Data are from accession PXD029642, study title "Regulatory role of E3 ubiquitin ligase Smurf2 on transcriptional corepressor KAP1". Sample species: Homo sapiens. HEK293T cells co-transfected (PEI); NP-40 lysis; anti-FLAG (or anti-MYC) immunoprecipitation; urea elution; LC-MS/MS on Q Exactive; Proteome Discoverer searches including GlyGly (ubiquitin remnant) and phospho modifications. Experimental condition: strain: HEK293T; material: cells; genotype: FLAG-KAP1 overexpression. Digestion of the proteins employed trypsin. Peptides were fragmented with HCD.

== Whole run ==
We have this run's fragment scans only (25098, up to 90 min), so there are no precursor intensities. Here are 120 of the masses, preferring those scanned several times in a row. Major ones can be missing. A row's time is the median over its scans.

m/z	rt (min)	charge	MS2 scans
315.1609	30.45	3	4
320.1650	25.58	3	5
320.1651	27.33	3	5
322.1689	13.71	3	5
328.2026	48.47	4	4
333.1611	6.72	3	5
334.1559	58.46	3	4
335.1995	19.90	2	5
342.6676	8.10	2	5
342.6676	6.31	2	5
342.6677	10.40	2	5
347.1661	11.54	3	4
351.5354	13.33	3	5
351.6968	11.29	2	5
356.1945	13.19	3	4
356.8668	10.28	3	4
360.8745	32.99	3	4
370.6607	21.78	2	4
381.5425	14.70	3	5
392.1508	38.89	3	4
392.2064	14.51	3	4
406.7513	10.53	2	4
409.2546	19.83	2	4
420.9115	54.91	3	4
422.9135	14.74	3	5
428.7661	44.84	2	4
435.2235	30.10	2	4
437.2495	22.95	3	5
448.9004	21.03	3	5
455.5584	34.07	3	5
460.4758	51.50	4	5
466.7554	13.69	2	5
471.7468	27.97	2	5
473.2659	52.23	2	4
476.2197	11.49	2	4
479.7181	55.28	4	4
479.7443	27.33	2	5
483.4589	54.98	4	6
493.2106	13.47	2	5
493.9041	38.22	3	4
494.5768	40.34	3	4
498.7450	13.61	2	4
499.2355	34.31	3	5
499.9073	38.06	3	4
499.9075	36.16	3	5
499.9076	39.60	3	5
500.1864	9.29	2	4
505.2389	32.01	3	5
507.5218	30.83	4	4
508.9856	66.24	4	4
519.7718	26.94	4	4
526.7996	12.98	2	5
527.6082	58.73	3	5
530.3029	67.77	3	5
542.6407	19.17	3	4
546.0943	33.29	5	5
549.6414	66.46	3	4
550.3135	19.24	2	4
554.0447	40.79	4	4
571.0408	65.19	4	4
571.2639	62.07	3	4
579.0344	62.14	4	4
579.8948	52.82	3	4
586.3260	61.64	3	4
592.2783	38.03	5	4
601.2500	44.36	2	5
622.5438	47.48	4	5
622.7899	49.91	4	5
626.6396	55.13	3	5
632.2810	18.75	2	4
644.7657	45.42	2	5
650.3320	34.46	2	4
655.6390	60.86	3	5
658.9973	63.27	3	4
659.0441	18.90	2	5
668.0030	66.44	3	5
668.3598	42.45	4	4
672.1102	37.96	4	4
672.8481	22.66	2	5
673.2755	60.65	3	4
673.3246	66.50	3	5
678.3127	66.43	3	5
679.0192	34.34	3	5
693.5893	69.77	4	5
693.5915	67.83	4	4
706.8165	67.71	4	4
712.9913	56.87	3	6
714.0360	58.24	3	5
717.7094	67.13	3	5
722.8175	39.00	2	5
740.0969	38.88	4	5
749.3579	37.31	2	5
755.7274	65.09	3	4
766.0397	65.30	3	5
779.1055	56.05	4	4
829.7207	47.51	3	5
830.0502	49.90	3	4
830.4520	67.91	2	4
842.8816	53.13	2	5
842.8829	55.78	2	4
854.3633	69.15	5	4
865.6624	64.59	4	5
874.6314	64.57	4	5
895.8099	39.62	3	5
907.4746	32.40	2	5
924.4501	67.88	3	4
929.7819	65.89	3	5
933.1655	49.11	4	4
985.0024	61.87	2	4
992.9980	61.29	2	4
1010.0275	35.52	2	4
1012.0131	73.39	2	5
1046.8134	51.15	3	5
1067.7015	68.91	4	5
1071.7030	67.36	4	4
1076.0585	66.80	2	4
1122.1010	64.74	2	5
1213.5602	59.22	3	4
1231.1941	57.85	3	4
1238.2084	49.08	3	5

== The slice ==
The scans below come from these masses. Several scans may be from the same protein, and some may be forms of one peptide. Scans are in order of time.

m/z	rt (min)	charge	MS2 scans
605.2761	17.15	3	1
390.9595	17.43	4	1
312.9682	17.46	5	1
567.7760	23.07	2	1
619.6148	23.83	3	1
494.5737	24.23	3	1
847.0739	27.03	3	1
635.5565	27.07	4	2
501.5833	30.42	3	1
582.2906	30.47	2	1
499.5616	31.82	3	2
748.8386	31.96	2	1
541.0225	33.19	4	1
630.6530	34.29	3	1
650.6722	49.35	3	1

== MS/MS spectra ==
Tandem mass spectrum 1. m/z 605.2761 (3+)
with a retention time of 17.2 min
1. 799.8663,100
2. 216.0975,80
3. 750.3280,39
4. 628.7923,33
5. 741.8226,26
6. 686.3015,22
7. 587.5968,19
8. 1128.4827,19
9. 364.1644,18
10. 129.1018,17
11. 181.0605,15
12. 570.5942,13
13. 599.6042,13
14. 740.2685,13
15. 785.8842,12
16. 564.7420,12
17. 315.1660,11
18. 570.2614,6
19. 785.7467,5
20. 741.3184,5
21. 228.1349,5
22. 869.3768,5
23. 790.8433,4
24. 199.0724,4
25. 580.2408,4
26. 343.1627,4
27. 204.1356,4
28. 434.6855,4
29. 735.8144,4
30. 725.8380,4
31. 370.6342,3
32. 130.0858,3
Top candidate: SQVQDKPYKC(cam)TDC(cam)GK (prob. 0.99)
From: Zinc finger protein 8 (ZNF8, P17098)
Assignments: 129.1018 is y1-H2O, 130.0858 is y1-NH3, 199.0724 is b2-NH3, 204.1356 is y2, 216.0975 is b2, 228.1349 is internal-QV, 315.1660 is b3, 343.1627 is internal-VQD, 364.1644 is y3, 370.6342 is y6²⁺, 434.6855 is y7²⁺, 564.7420 is y9²⁺, 580.2408 is y5, 599.6042 is p-NH3³⁺, 628.7923 is y10²⁺, 686.3015 is y11²⁺, 725.8380 is b12²⁺, 740.2685 is y6, 741.3184 is y12-H2O²⁺, 741.8226 is y12-NH3²⁺, 750.3280 is y12²⁺, 799.8663 is y13²⁺, 1128.4827 is y9

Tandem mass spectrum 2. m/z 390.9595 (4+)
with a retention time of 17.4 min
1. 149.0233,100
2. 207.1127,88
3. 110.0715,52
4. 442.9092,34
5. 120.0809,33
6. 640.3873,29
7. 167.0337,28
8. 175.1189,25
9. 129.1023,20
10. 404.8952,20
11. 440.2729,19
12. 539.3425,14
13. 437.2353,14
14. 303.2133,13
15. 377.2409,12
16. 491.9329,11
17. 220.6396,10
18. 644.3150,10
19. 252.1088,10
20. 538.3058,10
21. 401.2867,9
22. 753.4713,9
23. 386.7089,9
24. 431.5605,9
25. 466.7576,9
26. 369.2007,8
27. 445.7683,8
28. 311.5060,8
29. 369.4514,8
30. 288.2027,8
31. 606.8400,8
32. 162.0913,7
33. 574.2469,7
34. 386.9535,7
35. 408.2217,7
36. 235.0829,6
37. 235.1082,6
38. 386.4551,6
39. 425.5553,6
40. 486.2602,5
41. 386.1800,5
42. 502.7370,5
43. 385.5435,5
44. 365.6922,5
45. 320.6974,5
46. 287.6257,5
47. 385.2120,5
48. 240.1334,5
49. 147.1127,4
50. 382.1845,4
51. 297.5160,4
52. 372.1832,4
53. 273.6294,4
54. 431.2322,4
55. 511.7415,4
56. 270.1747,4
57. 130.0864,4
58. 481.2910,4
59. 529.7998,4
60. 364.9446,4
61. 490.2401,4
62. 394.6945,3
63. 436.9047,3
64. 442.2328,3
Top candidate: SFNHNAHLTVHKR (prob. 0.99)
From: Zinc finger protein 8 (ZNF8, P17098)
Assignments: 110.0715 is H immonium, 120.0809 is F immonium, 175.1189 is y1, 207.1127 is a2, 220.6396 is y3²⁺, 235.1082 is b2, 252.1088 is internal-NH, 270.1747 is y4²⁺, 297.5160 is y7³⁺, 303.2133 is y2, 320.6974 is y5²⁺, 369.2007 is y12⁴⁺, 369.4514 is y12⁴⁺ isotope, 377.2409 is y6²⁺, 386.4551 is p-H2O⁴⁺, 386.7089 is p-H2O⁴⁺ isotope, 404.8952 is y10³⁺, 440.2729 is y3, 442.9092 is y11³⁺, 445.7683 is y7²⁺, 481.2910 is y8²⁺, 491.9329 is y12³⁺, 502.7370 is b9-H2O²⁺, 511.7415 is b9²⁺, 529.7998 is y9-NH3²⁺, 538.3058 is y9²⁺, 539.3425 is y4, 606.8400 is y10²⁺, 640.3873 is y5, 753.4713 is y6

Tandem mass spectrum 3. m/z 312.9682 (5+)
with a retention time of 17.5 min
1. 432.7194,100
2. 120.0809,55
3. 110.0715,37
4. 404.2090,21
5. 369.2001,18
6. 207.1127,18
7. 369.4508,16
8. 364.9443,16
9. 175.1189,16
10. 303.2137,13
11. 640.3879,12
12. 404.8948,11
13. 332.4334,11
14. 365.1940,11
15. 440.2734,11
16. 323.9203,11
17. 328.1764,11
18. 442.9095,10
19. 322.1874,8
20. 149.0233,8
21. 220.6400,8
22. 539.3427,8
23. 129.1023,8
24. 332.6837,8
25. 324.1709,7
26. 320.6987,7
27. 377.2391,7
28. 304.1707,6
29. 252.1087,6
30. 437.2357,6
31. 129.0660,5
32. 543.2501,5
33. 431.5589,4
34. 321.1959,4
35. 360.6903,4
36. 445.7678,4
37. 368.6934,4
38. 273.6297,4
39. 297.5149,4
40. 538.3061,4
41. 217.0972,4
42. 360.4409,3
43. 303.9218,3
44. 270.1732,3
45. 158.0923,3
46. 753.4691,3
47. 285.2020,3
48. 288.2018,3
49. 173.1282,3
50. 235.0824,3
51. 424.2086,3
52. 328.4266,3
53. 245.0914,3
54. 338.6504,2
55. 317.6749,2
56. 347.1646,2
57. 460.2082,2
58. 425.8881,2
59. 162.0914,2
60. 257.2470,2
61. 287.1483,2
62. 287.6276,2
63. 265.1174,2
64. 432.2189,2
Same neutral mass as scan 2, at another charge and at about the same time. The peaks in common include scan 2's y5²⁺, y6, y6²⁺, y7²⁺, y7³⁺, y9²⁺, y10³⁺ and y11³⁺.
Top candidate: SFNHNAHLTVHKR (prob. 0.99)
From: Zinc finger protein 8 (ZNF8, P17098)
Assignments: 110.0715 is H immonium, 120.0809 is F immonium, 158.0923 is y1-NH3, 175.1189 is y1, 207.1127 is a2, 217.0972 is b2-H2O, 220.6400 is y3²⁺, 252.1087 is internal-NH, 270.1732 is y4²⁺, 285.2020 is y2-H2O, 297.5149 is y7³⁺, 303.2137 is y2, 320.6987 is y5²⁺, 321.1959 is y8³⁺, 322.1874 is internal-AHL, 377.2391 is y6²⁺, 404.8948 is y10³⁺, 440.2734 is y3, 442.9095 is y11³⁺, 445.7678 is y7²⁺, 460.2082 is internal-HNAH, 538.3061 is y9²⁺, 539.3427 is y4, 640.3879 is y5, 753.4691 is y6

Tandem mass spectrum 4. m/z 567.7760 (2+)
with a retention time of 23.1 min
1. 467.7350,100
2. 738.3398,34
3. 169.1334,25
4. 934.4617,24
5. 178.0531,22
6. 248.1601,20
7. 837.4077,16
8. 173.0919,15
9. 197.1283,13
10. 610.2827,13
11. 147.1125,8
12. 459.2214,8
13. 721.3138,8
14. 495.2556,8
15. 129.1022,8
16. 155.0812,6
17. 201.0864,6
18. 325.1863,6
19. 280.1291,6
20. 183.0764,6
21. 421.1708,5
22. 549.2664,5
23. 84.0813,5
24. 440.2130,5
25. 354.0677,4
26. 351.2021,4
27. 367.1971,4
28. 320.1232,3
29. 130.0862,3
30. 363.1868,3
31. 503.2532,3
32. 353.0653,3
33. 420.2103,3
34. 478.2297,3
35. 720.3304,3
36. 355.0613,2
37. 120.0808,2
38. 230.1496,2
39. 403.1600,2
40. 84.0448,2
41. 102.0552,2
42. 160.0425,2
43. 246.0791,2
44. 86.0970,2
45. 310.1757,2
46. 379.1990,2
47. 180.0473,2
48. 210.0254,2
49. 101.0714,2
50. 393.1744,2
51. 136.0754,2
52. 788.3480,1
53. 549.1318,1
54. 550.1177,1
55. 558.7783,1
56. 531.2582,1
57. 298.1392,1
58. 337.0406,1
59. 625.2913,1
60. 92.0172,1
Top candidate: EAPVQDQGYK (prob. 0.99)
From: Zinc finger protein 8 (ZNF8, P17098)
Assignments: 84.0448 is E-H2O immonium, 84.0813 is K-NH3 immonium, 101.0714 is Q immonium, 102.0552 is a1, 129.1022 is y1-H2O, 130.0862 is y1-NH3, 136.0754 is Y immonium, 147.1125 is y1, 169.1334 is internal-PV-CO, 173.0919 is a2, 183.0764 is b2-H2O, 197.1283 is internal-PV, 201.0864 is b2, 280.1291 is b3-H2O, 298.1392 is b3, 310.1757 is y2, 325.1863 is internal-PVQ, 367.1971 is y3, 379.1990 is b4-H2O, 440.2130 is internal-PVQD, 459.2214 is y8-NH3²⁺, 467.7350 is y8²⁺, 478.2297 is y4-NH3, 495.2556 is y4, 503.2532 is y9²⁺, 610.2827 is y5, 625.2913 is internal-PVQDQG, 720.3304 is y6-H2O, 721.3138 is y6-NH3, 738.3398 is y6, 837.4077 is y7, 934.4617 is y8

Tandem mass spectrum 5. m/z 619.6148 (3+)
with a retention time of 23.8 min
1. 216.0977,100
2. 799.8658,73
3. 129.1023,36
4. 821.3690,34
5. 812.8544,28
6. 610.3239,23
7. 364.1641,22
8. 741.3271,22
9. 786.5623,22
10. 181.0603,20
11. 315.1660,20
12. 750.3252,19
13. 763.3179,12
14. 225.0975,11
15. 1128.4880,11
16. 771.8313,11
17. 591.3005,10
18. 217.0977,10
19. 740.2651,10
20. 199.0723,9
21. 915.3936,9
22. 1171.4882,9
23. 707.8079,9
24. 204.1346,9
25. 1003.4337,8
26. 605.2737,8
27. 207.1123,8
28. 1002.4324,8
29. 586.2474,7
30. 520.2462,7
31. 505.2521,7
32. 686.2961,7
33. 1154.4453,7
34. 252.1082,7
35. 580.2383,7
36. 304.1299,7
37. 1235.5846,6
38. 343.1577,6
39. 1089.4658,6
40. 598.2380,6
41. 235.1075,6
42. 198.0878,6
Relative to scan 1, the neutral mass is about 43.02 Da heavier. Recurring here: that scan's b2, b3, y2, y3, y5 and y6. Shifted by that mass, divided by the ion's charge: scan 1's y9 to 1171.4882, y9²⁺ to 586.2474, y11²⁺ to 707.8079, y12²⁺ to 771.8313, y13²⁺ to 821.3690.
Top candidate: SQVQDKPYK(carb)C(cam)TDC(cam)GK (prob. 0.85)
From: Zinc finger protein 8 (ZNF8, P17098)
Assignments: 129.1023 is y1-H2O, 198.0878 is b2-H2O, 199.0723 is b2-NH3, 204.1346 is y2, 216.0977 is b2, 315.1660 is b3, 364.1641 is y3, 580.2383 is y5, 586.2474 is y9²⁺, 707.8079 is y11²⁺, 740.2651 is y6, 763.3179 is y12-NH3²⁺, 771.8313 is y12²⁺, 812.8544 is y13-NH3²⁺, 821.3690 is y13²⁺, 1171.4882 is y9

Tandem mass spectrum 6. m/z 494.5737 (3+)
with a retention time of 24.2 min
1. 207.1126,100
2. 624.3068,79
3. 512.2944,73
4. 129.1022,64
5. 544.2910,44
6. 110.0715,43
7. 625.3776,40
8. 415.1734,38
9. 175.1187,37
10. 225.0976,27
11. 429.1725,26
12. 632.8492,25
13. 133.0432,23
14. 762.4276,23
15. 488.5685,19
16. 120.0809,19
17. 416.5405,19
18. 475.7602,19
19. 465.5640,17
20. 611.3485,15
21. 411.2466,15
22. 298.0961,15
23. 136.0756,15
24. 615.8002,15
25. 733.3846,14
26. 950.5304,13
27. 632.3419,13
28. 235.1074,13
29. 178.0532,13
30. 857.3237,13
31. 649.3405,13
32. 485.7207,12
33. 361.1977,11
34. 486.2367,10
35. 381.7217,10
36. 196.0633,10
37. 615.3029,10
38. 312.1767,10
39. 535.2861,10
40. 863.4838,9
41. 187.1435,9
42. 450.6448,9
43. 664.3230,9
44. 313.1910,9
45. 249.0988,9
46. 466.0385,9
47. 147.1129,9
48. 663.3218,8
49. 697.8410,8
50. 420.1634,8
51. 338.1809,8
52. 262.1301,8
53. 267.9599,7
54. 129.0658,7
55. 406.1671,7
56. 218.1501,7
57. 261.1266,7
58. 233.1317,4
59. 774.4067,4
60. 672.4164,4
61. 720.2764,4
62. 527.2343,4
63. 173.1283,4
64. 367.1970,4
Top candidate: SFC(cam)HSTHLTVHR (prob. 0.99)
From: Zinc finger protein 8 (ZNF8, P17098)
Assignments: 110.0715 is H immonium, 120.0809 is F immonium, 133.0432 is C(cam) immonium, 175.1187 is y1, 207.1126 is a2, 225.0976 is internal-HS, 235.1074 is b2, 298.0961 is internal-C(cam)H, 312.1767 is y2, 313.1910 is y5²⁺, 338.1809 is internal-TVH, 381.7217 is y6²⁺, 411.2466 is y3, 416.5405 is y10³⁺, 420.1634 is b7-H2O²⁺, 429.1725 is b7²⁺, 465.5640 is y11³⁺, 475.7602 is y8²⁺, 488.5685 is p-H2O³⁺, 512.2944 is y4, 527.2343 is b9-H2O²⁺, 535.2861 is y9-H2O²⁺, 544.2910 is y9²⁺, 615.3029 is y10-H2O²⁺, 615.8002 is y10-NH3²⁺, 624.3068 is y10²⁺, 625.3776 is y5, 697.8410 is y11²⁺, 720.2764 is b6, 762.4276 is y6, 863.4838 is y7

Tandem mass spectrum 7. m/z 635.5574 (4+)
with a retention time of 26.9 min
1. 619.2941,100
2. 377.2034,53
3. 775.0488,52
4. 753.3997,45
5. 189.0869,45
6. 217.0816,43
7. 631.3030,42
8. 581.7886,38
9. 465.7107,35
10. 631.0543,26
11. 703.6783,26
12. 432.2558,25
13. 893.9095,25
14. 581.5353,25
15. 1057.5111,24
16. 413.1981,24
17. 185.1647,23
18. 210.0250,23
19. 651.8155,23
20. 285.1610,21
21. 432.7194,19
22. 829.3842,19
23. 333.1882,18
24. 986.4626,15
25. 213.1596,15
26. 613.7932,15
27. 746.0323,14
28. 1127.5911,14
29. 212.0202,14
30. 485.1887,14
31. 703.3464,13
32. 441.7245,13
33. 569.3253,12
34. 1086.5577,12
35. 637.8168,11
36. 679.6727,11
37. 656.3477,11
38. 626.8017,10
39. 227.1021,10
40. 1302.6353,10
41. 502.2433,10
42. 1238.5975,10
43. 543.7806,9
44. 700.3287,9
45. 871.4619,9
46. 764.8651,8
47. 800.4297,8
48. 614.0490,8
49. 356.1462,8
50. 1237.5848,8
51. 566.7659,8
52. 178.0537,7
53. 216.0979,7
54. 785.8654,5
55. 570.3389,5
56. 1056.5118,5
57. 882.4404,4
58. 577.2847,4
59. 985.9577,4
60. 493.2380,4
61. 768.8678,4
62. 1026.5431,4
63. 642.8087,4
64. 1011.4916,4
Top candidate: SESQASRKEEGLPEEEPSHVTGR (prob. 0.99)
From: Zinc finger protein 8 (ZNF8, P17098)
Assignments: 189.0869 is a2, 216.0979 is internal-SQ, 217.0816 is b2, 227.1021 is internal-PE, 285.1610 is y5²⁺, 333.1882 is y3, 356.1462 is internal-PEE, 377.2034 is y7²⁺, 413.1981 is y11³⁺, 432.2558 is y4, 432.7194 is y8-H2O²⁺, 441.7245 is y8²⁺, 485.1887 is internal-PEEE, 493.2380 is b9-H2O²⁺, 502.2433 is b9²⁺, 566.7659 is b10²⁺, 581.5353 is y21⁴⁺, 581.7886 is y21⁴⁺ isotope, 613.7932 is y22⁴⁺, 614.0490 is y22⁴⁺ isotope, 619.2941 is y11²⁺, 631.0543 is p-H2O⁴⁺, 631.3030 is p-NH3⁴⁺, 642.8087 is b12-H2O²⁺, 651.8155 is b12²⁺, 656.3477 is y6, 679.6727 is y18³⁺, 703.3464 is y19³⁺, 703.6783 is y19³⁺ isotope, 746.0323 is y20³⁺, 753.3997 is y7, 764.8651 is b14²⁺, 768.8678 is y14²⁺, 775.0488 is y21³⁺, 829.3842 is b15²⁺, 882.4404 is y8, 893.9095 is b16²⁺, 985.9577 is b18²⁺, 986.4626 is b9-NH3, 1011.4916 is y9, 1237.5848 is y11, 1238.5975 is y11 isotope, 1302.6353 is b12

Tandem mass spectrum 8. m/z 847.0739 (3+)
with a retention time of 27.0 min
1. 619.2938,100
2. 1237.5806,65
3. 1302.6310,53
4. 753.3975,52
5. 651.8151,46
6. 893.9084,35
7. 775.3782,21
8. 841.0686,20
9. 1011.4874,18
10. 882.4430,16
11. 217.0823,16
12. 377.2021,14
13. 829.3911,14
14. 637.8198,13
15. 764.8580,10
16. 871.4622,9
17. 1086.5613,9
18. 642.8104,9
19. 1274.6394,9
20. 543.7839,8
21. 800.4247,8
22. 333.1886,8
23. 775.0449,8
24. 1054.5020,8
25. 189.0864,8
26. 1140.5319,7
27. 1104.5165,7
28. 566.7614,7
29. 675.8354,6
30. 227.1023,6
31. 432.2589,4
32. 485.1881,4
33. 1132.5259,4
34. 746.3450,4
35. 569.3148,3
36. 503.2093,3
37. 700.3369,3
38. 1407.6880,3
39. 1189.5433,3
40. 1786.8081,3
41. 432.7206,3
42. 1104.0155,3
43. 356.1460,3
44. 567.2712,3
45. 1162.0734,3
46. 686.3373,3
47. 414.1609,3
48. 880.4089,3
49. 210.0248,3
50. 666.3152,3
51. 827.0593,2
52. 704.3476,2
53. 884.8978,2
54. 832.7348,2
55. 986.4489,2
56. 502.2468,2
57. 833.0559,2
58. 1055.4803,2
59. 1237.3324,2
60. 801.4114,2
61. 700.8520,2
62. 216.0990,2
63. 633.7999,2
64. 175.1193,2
Same neutral mass as scan 7, at another charge and at about the same time. Recurring here: scan 7's y4, y7, y7²⁺, y8, y9, y11, y11²⁺ and y21³⁺.
Top candidate: SESQASRKEEGLPEEEPSHVTGR (prob. 0.99)
From: Zinc finger protein 8 (ZNF8, P17098)
Assignments: 175.1193 is y1, 189.0864 is a2, 216.0990 is internal-SQ, 217.0823 is b2, 227.1023 is internal-PE, 333.1886 is y3, 356.1460 is internal-PEE, 377.2021 is y7²⁺, 414.1609 is b4-H2O, 432.2589 is y4, 432.7206 is y8-H2O²⁺, 485.1881 is internal-PEEE, 502.2468 is b9²⁺, 503.2093 is b5, 566.7614 is b10²⁺, 569.3148 is y5, 619.2938 is y11²⁺, 642.8104 is b12-H2O²⁺, 651.8151 is b12²⁺, 675.8354 is y12²⁺, 700.3369 is b13²⁺, 704.3476 is y13²⁺, 746.3450 is b7, 753.3975 is y7, 764.8580 is b14²⁺, 775.0449 is y21³⁺, 775.3782 is y21³⁺ isotope, 829.3911 is b15²⁺, 841.0686 is p-H2O³⁺, 882.4430 is y8, 884.8978 is b16-H2O²⁺, 893.9084 is b16²⁺, 986.4489 is b9-NH3, 1011.4874 is y9, 1104.0155 is b20²⁺, 1104.5165 is b20²⁺ isotope, 1132.5259 is b10, 1140.5319 is y10, 1162.0734 is y21²⁺, 1189.5433 is b11, 1237.5806 is y11, 1274.6394 is a12, 1302.6310 is b12, 1407.6880 is y13, 1786.8081 is b16

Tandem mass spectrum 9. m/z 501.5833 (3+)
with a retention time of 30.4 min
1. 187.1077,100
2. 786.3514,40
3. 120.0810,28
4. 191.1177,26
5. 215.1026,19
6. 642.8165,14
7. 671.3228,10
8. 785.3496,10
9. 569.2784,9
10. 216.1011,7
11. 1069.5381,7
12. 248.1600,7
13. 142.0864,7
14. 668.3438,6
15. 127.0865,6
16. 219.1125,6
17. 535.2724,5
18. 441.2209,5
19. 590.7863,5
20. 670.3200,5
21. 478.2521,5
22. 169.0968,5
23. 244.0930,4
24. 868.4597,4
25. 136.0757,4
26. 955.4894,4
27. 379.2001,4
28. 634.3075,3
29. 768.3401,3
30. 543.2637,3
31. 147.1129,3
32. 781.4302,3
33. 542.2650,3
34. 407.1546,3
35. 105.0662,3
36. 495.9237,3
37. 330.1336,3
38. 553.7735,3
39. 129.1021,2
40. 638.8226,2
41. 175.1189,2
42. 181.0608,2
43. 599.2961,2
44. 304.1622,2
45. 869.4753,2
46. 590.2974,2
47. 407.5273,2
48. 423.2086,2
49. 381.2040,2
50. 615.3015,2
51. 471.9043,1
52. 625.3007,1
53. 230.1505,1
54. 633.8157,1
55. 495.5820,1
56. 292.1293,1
Top candidate: AFSQNSSLVQHER (prob. 0.99)
From: Zinc finger protein 8 (ZNF8, P17098)
Assignments: 120.0810 is F immonium, 175.1189 is y1, 191.1177 is a2, 219.1125 is b2, 304.1622 is y2, 423.2086 is y3-H2O, 441.2209 is y3, 478.2521 is y8²⁺, 495.5820 is p-H2O³⁺, 535.2724 is y9²⁺, 569.2784 is y4, 590.2974 is y10-H2O²⁺, 590.7863 is y10-NH3²⁺, 599.2961 is y10²⁺, 633.8157 is y11-H2O²⁺, 634.3075 is y11-NH3²⁺, 642.8165 is y11²⁺, 668.3438 is y5, 781.4302 is y6, 868.4597 is y7, 955.4894 is y8, 1069.5381 is y9
Likely interfering peptide: DVDGAYMTK (2+, m/z 500.23): 147.1129 is y1, 215.1026 is b2, 248.1600 is y2, 379.2001 is y3, 542.2650 is y4, 670.3200 is y6, 785.3496 is y7

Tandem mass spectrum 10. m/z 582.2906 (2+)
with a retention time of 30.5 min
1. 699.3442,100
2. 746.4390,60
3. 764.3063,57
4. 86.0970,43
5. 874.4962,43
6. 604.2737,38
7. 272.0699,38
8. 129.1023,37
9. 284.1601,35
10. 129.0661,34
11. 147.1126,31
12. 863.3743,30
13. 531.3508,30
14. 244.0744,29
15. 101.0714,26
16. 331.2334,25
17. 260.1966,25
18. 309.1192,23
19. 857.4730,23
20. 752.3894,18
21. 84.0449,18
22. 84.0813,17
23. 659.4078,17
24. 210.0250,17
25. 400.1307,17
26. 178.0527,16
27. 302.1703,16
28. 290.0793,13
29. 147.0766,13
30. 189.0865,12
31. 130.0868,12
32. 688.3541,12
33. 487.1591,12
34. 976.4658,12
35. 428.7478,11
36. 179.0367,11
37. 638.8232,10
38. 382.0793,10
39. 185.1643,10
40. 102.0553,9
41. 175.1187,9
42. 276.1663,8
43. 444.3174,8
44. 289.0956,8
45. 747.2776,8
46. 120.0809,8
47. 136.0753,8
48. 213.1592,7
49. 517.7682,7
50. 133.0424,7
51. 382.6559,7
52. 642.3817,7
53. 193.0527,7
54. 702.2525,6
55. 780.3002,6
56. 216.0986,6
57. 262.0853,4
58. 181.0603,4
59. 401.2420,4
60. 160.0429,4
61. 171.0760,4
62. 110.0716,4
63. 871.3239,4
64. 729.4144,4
Top candidate: EC(cam)QSQSLALK (prob. 0.99)
From: Zinc finger protein 8 (ZNF8, P17098)
Assignments: 84.0449 is E-H2O immonium, 84.0813 is K-NH3 immonium, 86.0970 is L/I immonium, 101.0714 is Q immonium, 102.0553 is a1, 129.1023 is y1-H2O, 130.0868 is y1-NH3, 133.0424 is C(cam) immonium, 147.1126 is y1, 260.1966 is y2, 262.0853 is a2, 272.0699 is b2-H2O, 290.0793 is b2, 331.2334 is y3, 400.1307 is b3-H2O, 428.7478 is y8-H2O²⁺, 444.3174 is y4, 487.1591 is b4-H2O, 517.7682 is y9²⁺, 531.3508 is y5, 642.3817 is y6-NH3, 659.4078 is y6, 702.2525 is b6-H2O, 729.4144 is y7-NH3, 746.4390 is y7, 857.4730 is y8-NH3, 874.4962 is y8
Likely interfering peptide: STLVC(cam)PEC(cam)AK (2+, m/z 582.77): 189.0865 is b2, 302.1703 is b3, 401.2420 is b4, 604.2737 is y5, 764.3063 is y6, 863.3743 is y7

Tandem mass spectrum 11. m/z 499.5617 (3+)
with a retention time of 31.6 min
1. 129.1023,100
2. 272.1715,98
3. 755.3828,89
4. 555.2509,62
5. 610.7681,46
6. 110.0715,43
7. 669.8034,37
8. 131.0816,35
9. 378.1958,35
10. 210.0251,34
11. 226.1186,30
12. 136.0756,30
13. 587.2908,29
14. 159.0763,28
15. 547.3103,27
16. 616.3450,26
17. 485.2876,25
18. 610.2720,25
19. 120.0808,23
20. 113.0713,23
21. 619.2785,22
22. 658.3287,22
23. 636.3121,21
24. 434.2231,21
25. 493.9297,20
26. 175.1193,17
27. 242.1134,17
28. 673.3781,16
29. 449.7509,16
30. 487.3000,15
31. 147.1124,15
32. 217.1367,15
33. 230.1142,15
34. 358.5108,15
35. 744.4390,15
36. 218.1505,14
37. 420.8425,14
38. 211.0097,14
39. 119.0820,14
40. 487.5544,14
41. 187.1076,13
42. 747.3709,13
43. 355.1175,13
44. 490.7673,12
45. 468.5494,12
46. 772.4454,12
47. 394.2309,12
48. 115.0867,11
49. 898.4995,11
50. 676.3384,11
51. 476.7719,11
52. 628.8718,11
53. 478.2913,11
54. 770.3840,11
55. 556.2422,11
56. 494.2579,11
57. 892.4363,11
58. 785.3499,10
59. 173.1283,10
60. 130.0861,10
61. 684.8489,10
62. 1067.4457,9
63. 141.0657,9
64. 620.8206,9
Top candidate: GTTQGC(cam)HPAWEPR (prob. 0.99)
From: Zinc finger protein 8 (ZNF8, P17098)
Assignments: 110.0715 is H immonium, 131.0816 is a2, 141.0657 is b2-H2O, 159.0763 is b2, 175.1193 is y1, 230.1142 is internal-TQ, 242.1134 is b3-H2O, 272.1715 is y2, 355.1175 is internal-GC(cam)H, 378.1958 is y6²⁺, 555.2509 is y9²⁺, 587.2908 is y4, 610.2720 is y10-H2O²⁺, 610.7681 is y10-NH3²⁺, 619.2785 is y10²⁺, 658.3287 is y5, 669.8034 is y11²⁺, 755.3828 is y6, 892.4363 is y7

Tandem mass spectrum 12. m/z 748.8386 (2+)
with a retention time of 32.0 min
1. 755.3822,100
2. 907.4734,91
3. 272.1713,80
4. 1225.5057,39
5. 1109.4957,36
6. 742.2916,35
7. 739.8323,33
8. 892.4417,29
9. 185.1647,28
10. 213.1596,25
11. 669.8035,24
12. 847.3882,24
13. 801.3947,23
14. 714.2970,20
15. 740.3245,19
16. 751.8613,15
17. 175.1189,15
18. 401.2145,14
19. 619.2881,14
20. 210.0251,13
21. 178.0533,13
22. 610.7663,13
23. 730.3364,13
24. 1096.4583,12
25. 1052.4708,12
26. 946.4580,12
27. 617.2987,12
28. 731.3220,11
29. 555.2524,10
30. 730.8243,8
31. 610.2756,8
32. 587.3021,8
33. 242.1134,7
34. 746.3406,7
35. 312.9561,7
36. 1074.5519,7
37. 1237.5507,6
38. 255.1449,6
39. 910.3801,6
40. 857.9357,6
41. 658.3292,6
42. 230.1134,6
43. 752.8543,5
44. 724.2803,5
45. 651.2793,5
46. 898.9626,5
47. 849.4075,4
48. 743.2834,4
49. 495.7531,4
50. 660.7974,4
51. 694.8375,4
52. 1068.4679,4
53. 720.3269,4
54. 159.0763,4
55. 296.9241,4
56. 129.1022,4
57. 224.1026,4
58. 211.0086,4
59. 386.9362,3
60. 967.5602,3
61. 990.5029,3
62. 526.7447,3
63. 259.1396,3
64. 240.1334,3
Same neutral mass as scan 11, in a different charge state and at about the same time. Recurring here: scan 11's b2, y1, y2, y5, y6, y7, y9²⁺ and y11²⁺.
Top candidate: GTTQGC(cam)HPAWEPR (prob. 0.99)
From: Zinc finger protein 8 (ZNF8, P17098)
Assignments: 159.0763 is b2, 175.1189 is y1, 230.1134 is internal-TQ, 242.1134 is b3-H2O, 255.1449 is y2-NH3, 272.1713 is y2, 401.2145 is y3, 526.7447 is y8²⁺, 555.2524 is y9²⁺, 610.2756 is y10-H2O²⁺, 610.7663 is y10-NH3²⁺, 658.3292 is y5, 660.7974 is y11-H2O²⁺, 669.8035 is y11²⁺, 714.2970 is a7, 720.3269 is y12²⁺, 724.2803 is b7-H2O, 739.8323 is p-H2O²⁺, 740.3245 is p-NH3²⁺, 742.2916 is b7, 755.3822 is y6, 892.4417 is y7, 910.3801 is b9, 1052.4708 is y8, 1068.4679 is a10, 1096.4583 is b10, 1109.4957 is y9, 1225.5057 is b11, 1237.5507 is y10

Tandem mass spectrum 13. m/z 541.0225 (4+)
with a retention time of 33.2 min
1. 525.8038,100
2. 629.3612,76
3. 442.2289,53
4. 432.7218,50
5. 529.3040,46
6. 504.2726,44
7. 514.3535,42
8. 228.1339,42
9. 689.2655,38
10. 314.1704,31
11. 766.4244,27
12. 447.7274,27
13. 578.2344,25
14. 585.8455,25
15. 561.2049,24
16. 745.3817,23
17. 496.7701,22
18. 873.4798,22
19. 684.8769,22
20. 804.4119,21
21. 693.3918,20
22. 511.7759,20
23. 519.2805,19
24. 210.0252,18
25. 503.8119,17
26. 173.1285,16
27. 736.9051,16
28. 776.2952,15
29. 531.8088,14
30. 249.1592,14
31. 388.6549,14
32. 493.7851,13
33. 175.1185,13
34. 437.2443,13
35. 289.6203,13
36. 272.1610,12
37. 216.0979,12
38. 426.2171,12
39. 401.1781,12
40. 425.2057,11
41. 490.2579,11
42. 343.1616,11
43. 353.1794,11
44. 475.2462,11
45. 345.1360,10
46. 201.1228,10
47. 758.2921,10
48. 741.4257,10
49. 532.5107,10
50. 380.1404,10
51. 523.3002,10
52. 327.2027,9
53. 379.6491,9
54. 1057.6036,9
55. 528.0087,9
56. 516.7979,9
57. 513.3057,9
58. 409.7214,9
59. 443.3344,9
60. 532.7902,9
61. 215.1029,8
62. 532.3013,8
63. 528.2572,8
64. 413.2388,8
Top candidate: DREC(cam)QSQSLALKEQNNLK (prob. 0.99)
From: Zinc finger protein 8 (ZNF8, P17098)
Assignments: 272.1610 is internal-SLA, 345.1360 is b5²⁺, 379.6491 is b6-H2O²⁺, 380.1404 is b6-NH3²⁺, 388.6549 is b6²⁺, 401.1781 is b3, 437.2443 is y7²⁺, 493.7851 is y8²⁺, 529.3040 is y9²⁺, 561.2049 is b4, 585.8455 is y10²⁺, 629.3612 is y11²⁺, 684.8769 is y12-NH3²⁺, 689.2655 is b5, 693.3918 is y12²⁺, 736.9051 is y13²⁺, 745.3817 is y6, 758.2921 is b6-H2O, 776.2952 is b6, 873.4798 is y7, 1057.6036 is y9

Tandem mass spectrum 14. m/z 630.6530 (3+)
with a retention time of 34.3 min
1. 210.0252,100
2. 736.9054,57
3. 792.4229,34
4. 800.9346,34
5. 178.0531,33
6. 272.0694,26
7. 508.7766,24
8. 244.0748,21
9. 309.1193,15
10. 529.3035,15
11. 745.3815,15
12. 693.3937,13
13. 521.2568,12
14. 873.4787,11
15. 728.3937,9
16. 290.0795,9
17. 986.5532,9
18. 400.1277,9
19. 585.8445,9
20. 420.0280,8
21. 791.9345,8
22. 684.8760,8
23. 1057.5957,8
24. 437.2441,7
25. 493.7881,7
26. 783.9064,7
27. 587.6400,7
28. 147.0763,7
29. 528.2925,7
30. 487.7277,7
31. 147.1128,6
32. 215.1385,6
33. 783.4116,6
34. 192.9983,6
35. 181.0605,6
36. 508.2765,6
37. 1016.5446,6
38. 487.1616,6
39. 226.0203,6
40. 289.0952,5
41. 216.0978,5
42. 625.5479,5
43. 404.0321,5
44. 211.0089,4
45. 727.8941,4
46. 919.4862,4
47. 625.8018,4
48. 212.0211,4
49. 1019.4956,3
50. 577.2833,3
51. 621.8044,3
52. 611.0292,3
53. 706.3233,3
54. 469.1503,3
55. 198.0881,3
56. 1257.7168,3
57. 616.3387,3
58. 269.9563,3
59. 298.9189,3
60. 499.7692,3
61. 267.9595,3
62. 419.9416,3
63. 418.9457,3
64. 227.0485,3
Relative to scan 13, this peptide measures about 271.12 Da lighter. Shared peaks include that scan's y7, y7²⁺, y8²⁺, y9, y9²⁺, y10²⁺, y12²⁺ and y13²⁺. Moved by the same mass: scan 13's b4 to 290.0795 (b2 here).
Top candidate: EC(cam)QSQSLALKEQNNLK (prob. 0.99)
From: Zinc finger protein 8 (ZNF8, P17098)
Assignments: 147.1128 is y1, 198.0881 is internal-QS-H2O, 216.0978 is internal-QS, 272.0694 is b2-H2O, 289.0952 is internal-C(cam)Q, 290.0795 is b2, 400.1277 is b3-H2O, 437.2441 is y7²⁺, 487.1616 is b4-H2O, 493.7881 is y8²⁺, 529.3035 is y9²⁺, 585.8445 is y10²⁺, 587.6400 is y15³⁺, 616.3387 is y5, 684.8760 is y12-NH3²⁺, 693.3937 is y12²⁺, 727.8941 is y13-H2O²⁺, 728.3937 is y13-NH3²⁺, 736.9054 is y13²⁺, 745.3815 is y6, 791.9345 is y14-H2O²⁺, 792.4229 is y14-NH3²⁺, 800.9346 is y14²⁺, 873.4787 is y7, 986.5532 is y8, 1057.5957 is y9, 1257.7168 is y11

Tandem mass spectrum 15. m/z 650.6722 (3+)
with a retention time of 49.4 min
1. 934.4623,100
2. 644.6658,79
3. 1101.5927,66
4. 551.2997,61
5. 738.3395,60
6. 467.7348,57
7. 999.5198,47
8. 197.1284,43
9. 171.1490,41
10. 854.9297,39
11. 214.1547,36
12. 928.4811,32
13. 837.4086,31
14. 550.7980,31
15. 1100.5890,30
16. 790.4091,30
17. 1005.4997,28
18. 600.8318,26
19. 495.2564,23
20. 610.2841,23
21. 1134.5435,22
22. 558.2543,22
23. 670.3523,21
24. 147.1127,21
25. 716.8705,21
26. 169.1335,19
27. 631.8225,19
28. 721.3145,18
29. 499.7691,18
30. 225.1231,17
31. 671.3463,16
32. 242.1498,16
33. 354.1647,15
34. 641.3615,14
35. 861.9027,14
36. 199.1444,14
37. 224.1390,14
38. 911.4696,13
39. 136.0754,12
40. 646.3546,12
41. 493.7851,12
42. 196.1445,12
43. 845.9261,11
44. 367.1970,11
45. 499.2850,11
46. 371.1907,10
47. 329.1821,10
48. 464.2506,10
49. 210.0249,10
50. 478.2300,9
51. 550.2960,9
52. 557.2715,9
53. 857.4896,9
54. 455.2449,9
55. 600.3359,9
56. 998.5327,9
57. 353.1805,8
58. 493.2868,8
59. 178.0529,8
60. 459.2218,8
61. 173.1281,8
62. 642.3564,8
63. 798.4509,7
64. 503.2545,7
Relative to scan 4, the neutral mass is about 815.46 Da heavier. The peaks in common include that scan's y3, y4, y5, y6, y7, y8, y8²⁺ and y9²⁺.
Top candidate: QLEFGLKEAPVQDQGYK (prob. 0.99)
From: Zinc finger protein 8 (ZNF8, P17098)
Assignments: 136.0754 is Y immonium, 147.1127 is y1, 169.1335 is internal-PV-CO, 197.1284 is internal-PV, 214.1547 is a2, 224.1390 is b2-H2O, 225.1231 is b2-NH3, 242.1498 is b2, 329.1821 is internal-KEA, 353.1805 is b3-H2O, 354.1647 is b3-NH3, 367.1970 is y3, 371.1907 is b3, 459.2218 is y8-NH3²⁺, 464.2506 is b8-H2O²⁺, 467.7348 is y8²⁺, 478.2300 is y4-NH3, 495.2564 is y4, 499.7691 is b9-H2O²⁺, 503.2545 is y9²⁺, 557.2715 is b5-H2O, 558.2543 is b5-NH3, 610.2841 is y5, 631.8225 is y11²⁺, 644.6658 is p-H2O³⁺, 670.3523 is b6-H2O, 671.3463 is b6-NH3, 716.8705 is y13²⁺, 721.3145 is y6-NH3, 738.3395 is y6, 790.4091 is y14²⁺, 798.4509 is b7-H2O, 837.4086 is y7, 845.9261 is y15-H2O²⁺, 854.9297 is y15²⁺, 911.4696 is y16²⁺, 928.4811 is b8-NH3, 934.4623 is y8, 998.5327 is b9-H2O, 999.5198 is b9-NH3, 1005.4997 is y9, 1134.5435 is y10

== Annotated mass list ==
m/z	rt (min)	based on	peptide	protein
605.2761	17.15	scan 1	SQVQDKPYKC(cam)TDC(cam)GK	ZNF8
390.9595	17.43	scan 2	SFNHNAHLTVHKR	ZNF8
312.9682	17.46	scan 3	SFNHNAHLTVHKR	ZNF8
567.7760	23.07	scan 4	EAPVQDQGYK	ZNF8
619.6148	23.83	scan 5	SQVQDKPYK(carb)C(cam)TDC(cam)GK	ZNF8
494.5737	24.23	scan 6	SFC(cam)HSTHLTVHR	ZNF8
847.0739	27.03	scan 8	SESQASRKEEGLPEEEPSHVTGR	ZNF8
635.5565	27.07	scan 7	SESQASRKEEGLPEEEPSHVTGR	ZNF8
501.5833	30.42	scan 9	AFSQNSSLVQHER	ZNF8
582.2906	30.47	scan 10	EC(cam)QSQSLALK	ZNF8
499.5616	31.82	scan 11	GTTQGC(cam)HPAWEPR	ZNF8
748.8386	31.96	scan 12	GTTQGC(cam)HPAWEPR	ZNF8
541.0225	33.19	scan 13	DREC(cam)QSQSLALKEQNNLK	ZNF8
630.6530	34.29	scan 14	EC(cam)QSQSLALKEQNNLK	ZNF8
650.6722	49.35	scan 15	QLEFGLKEAPVQDQGYK	ZNF8

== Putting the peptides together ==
- Scans 1, 2, 3, 4, 5, 6, 7, 8, 9, 10, 11, 12, 13, 14 and 15: 11 peptides of Zinc finger protein 8 (ZNF8, P17098). These scans cover residues 89-124, 140-174, 250-277, 293-305 and 321-332 of its 575 residues.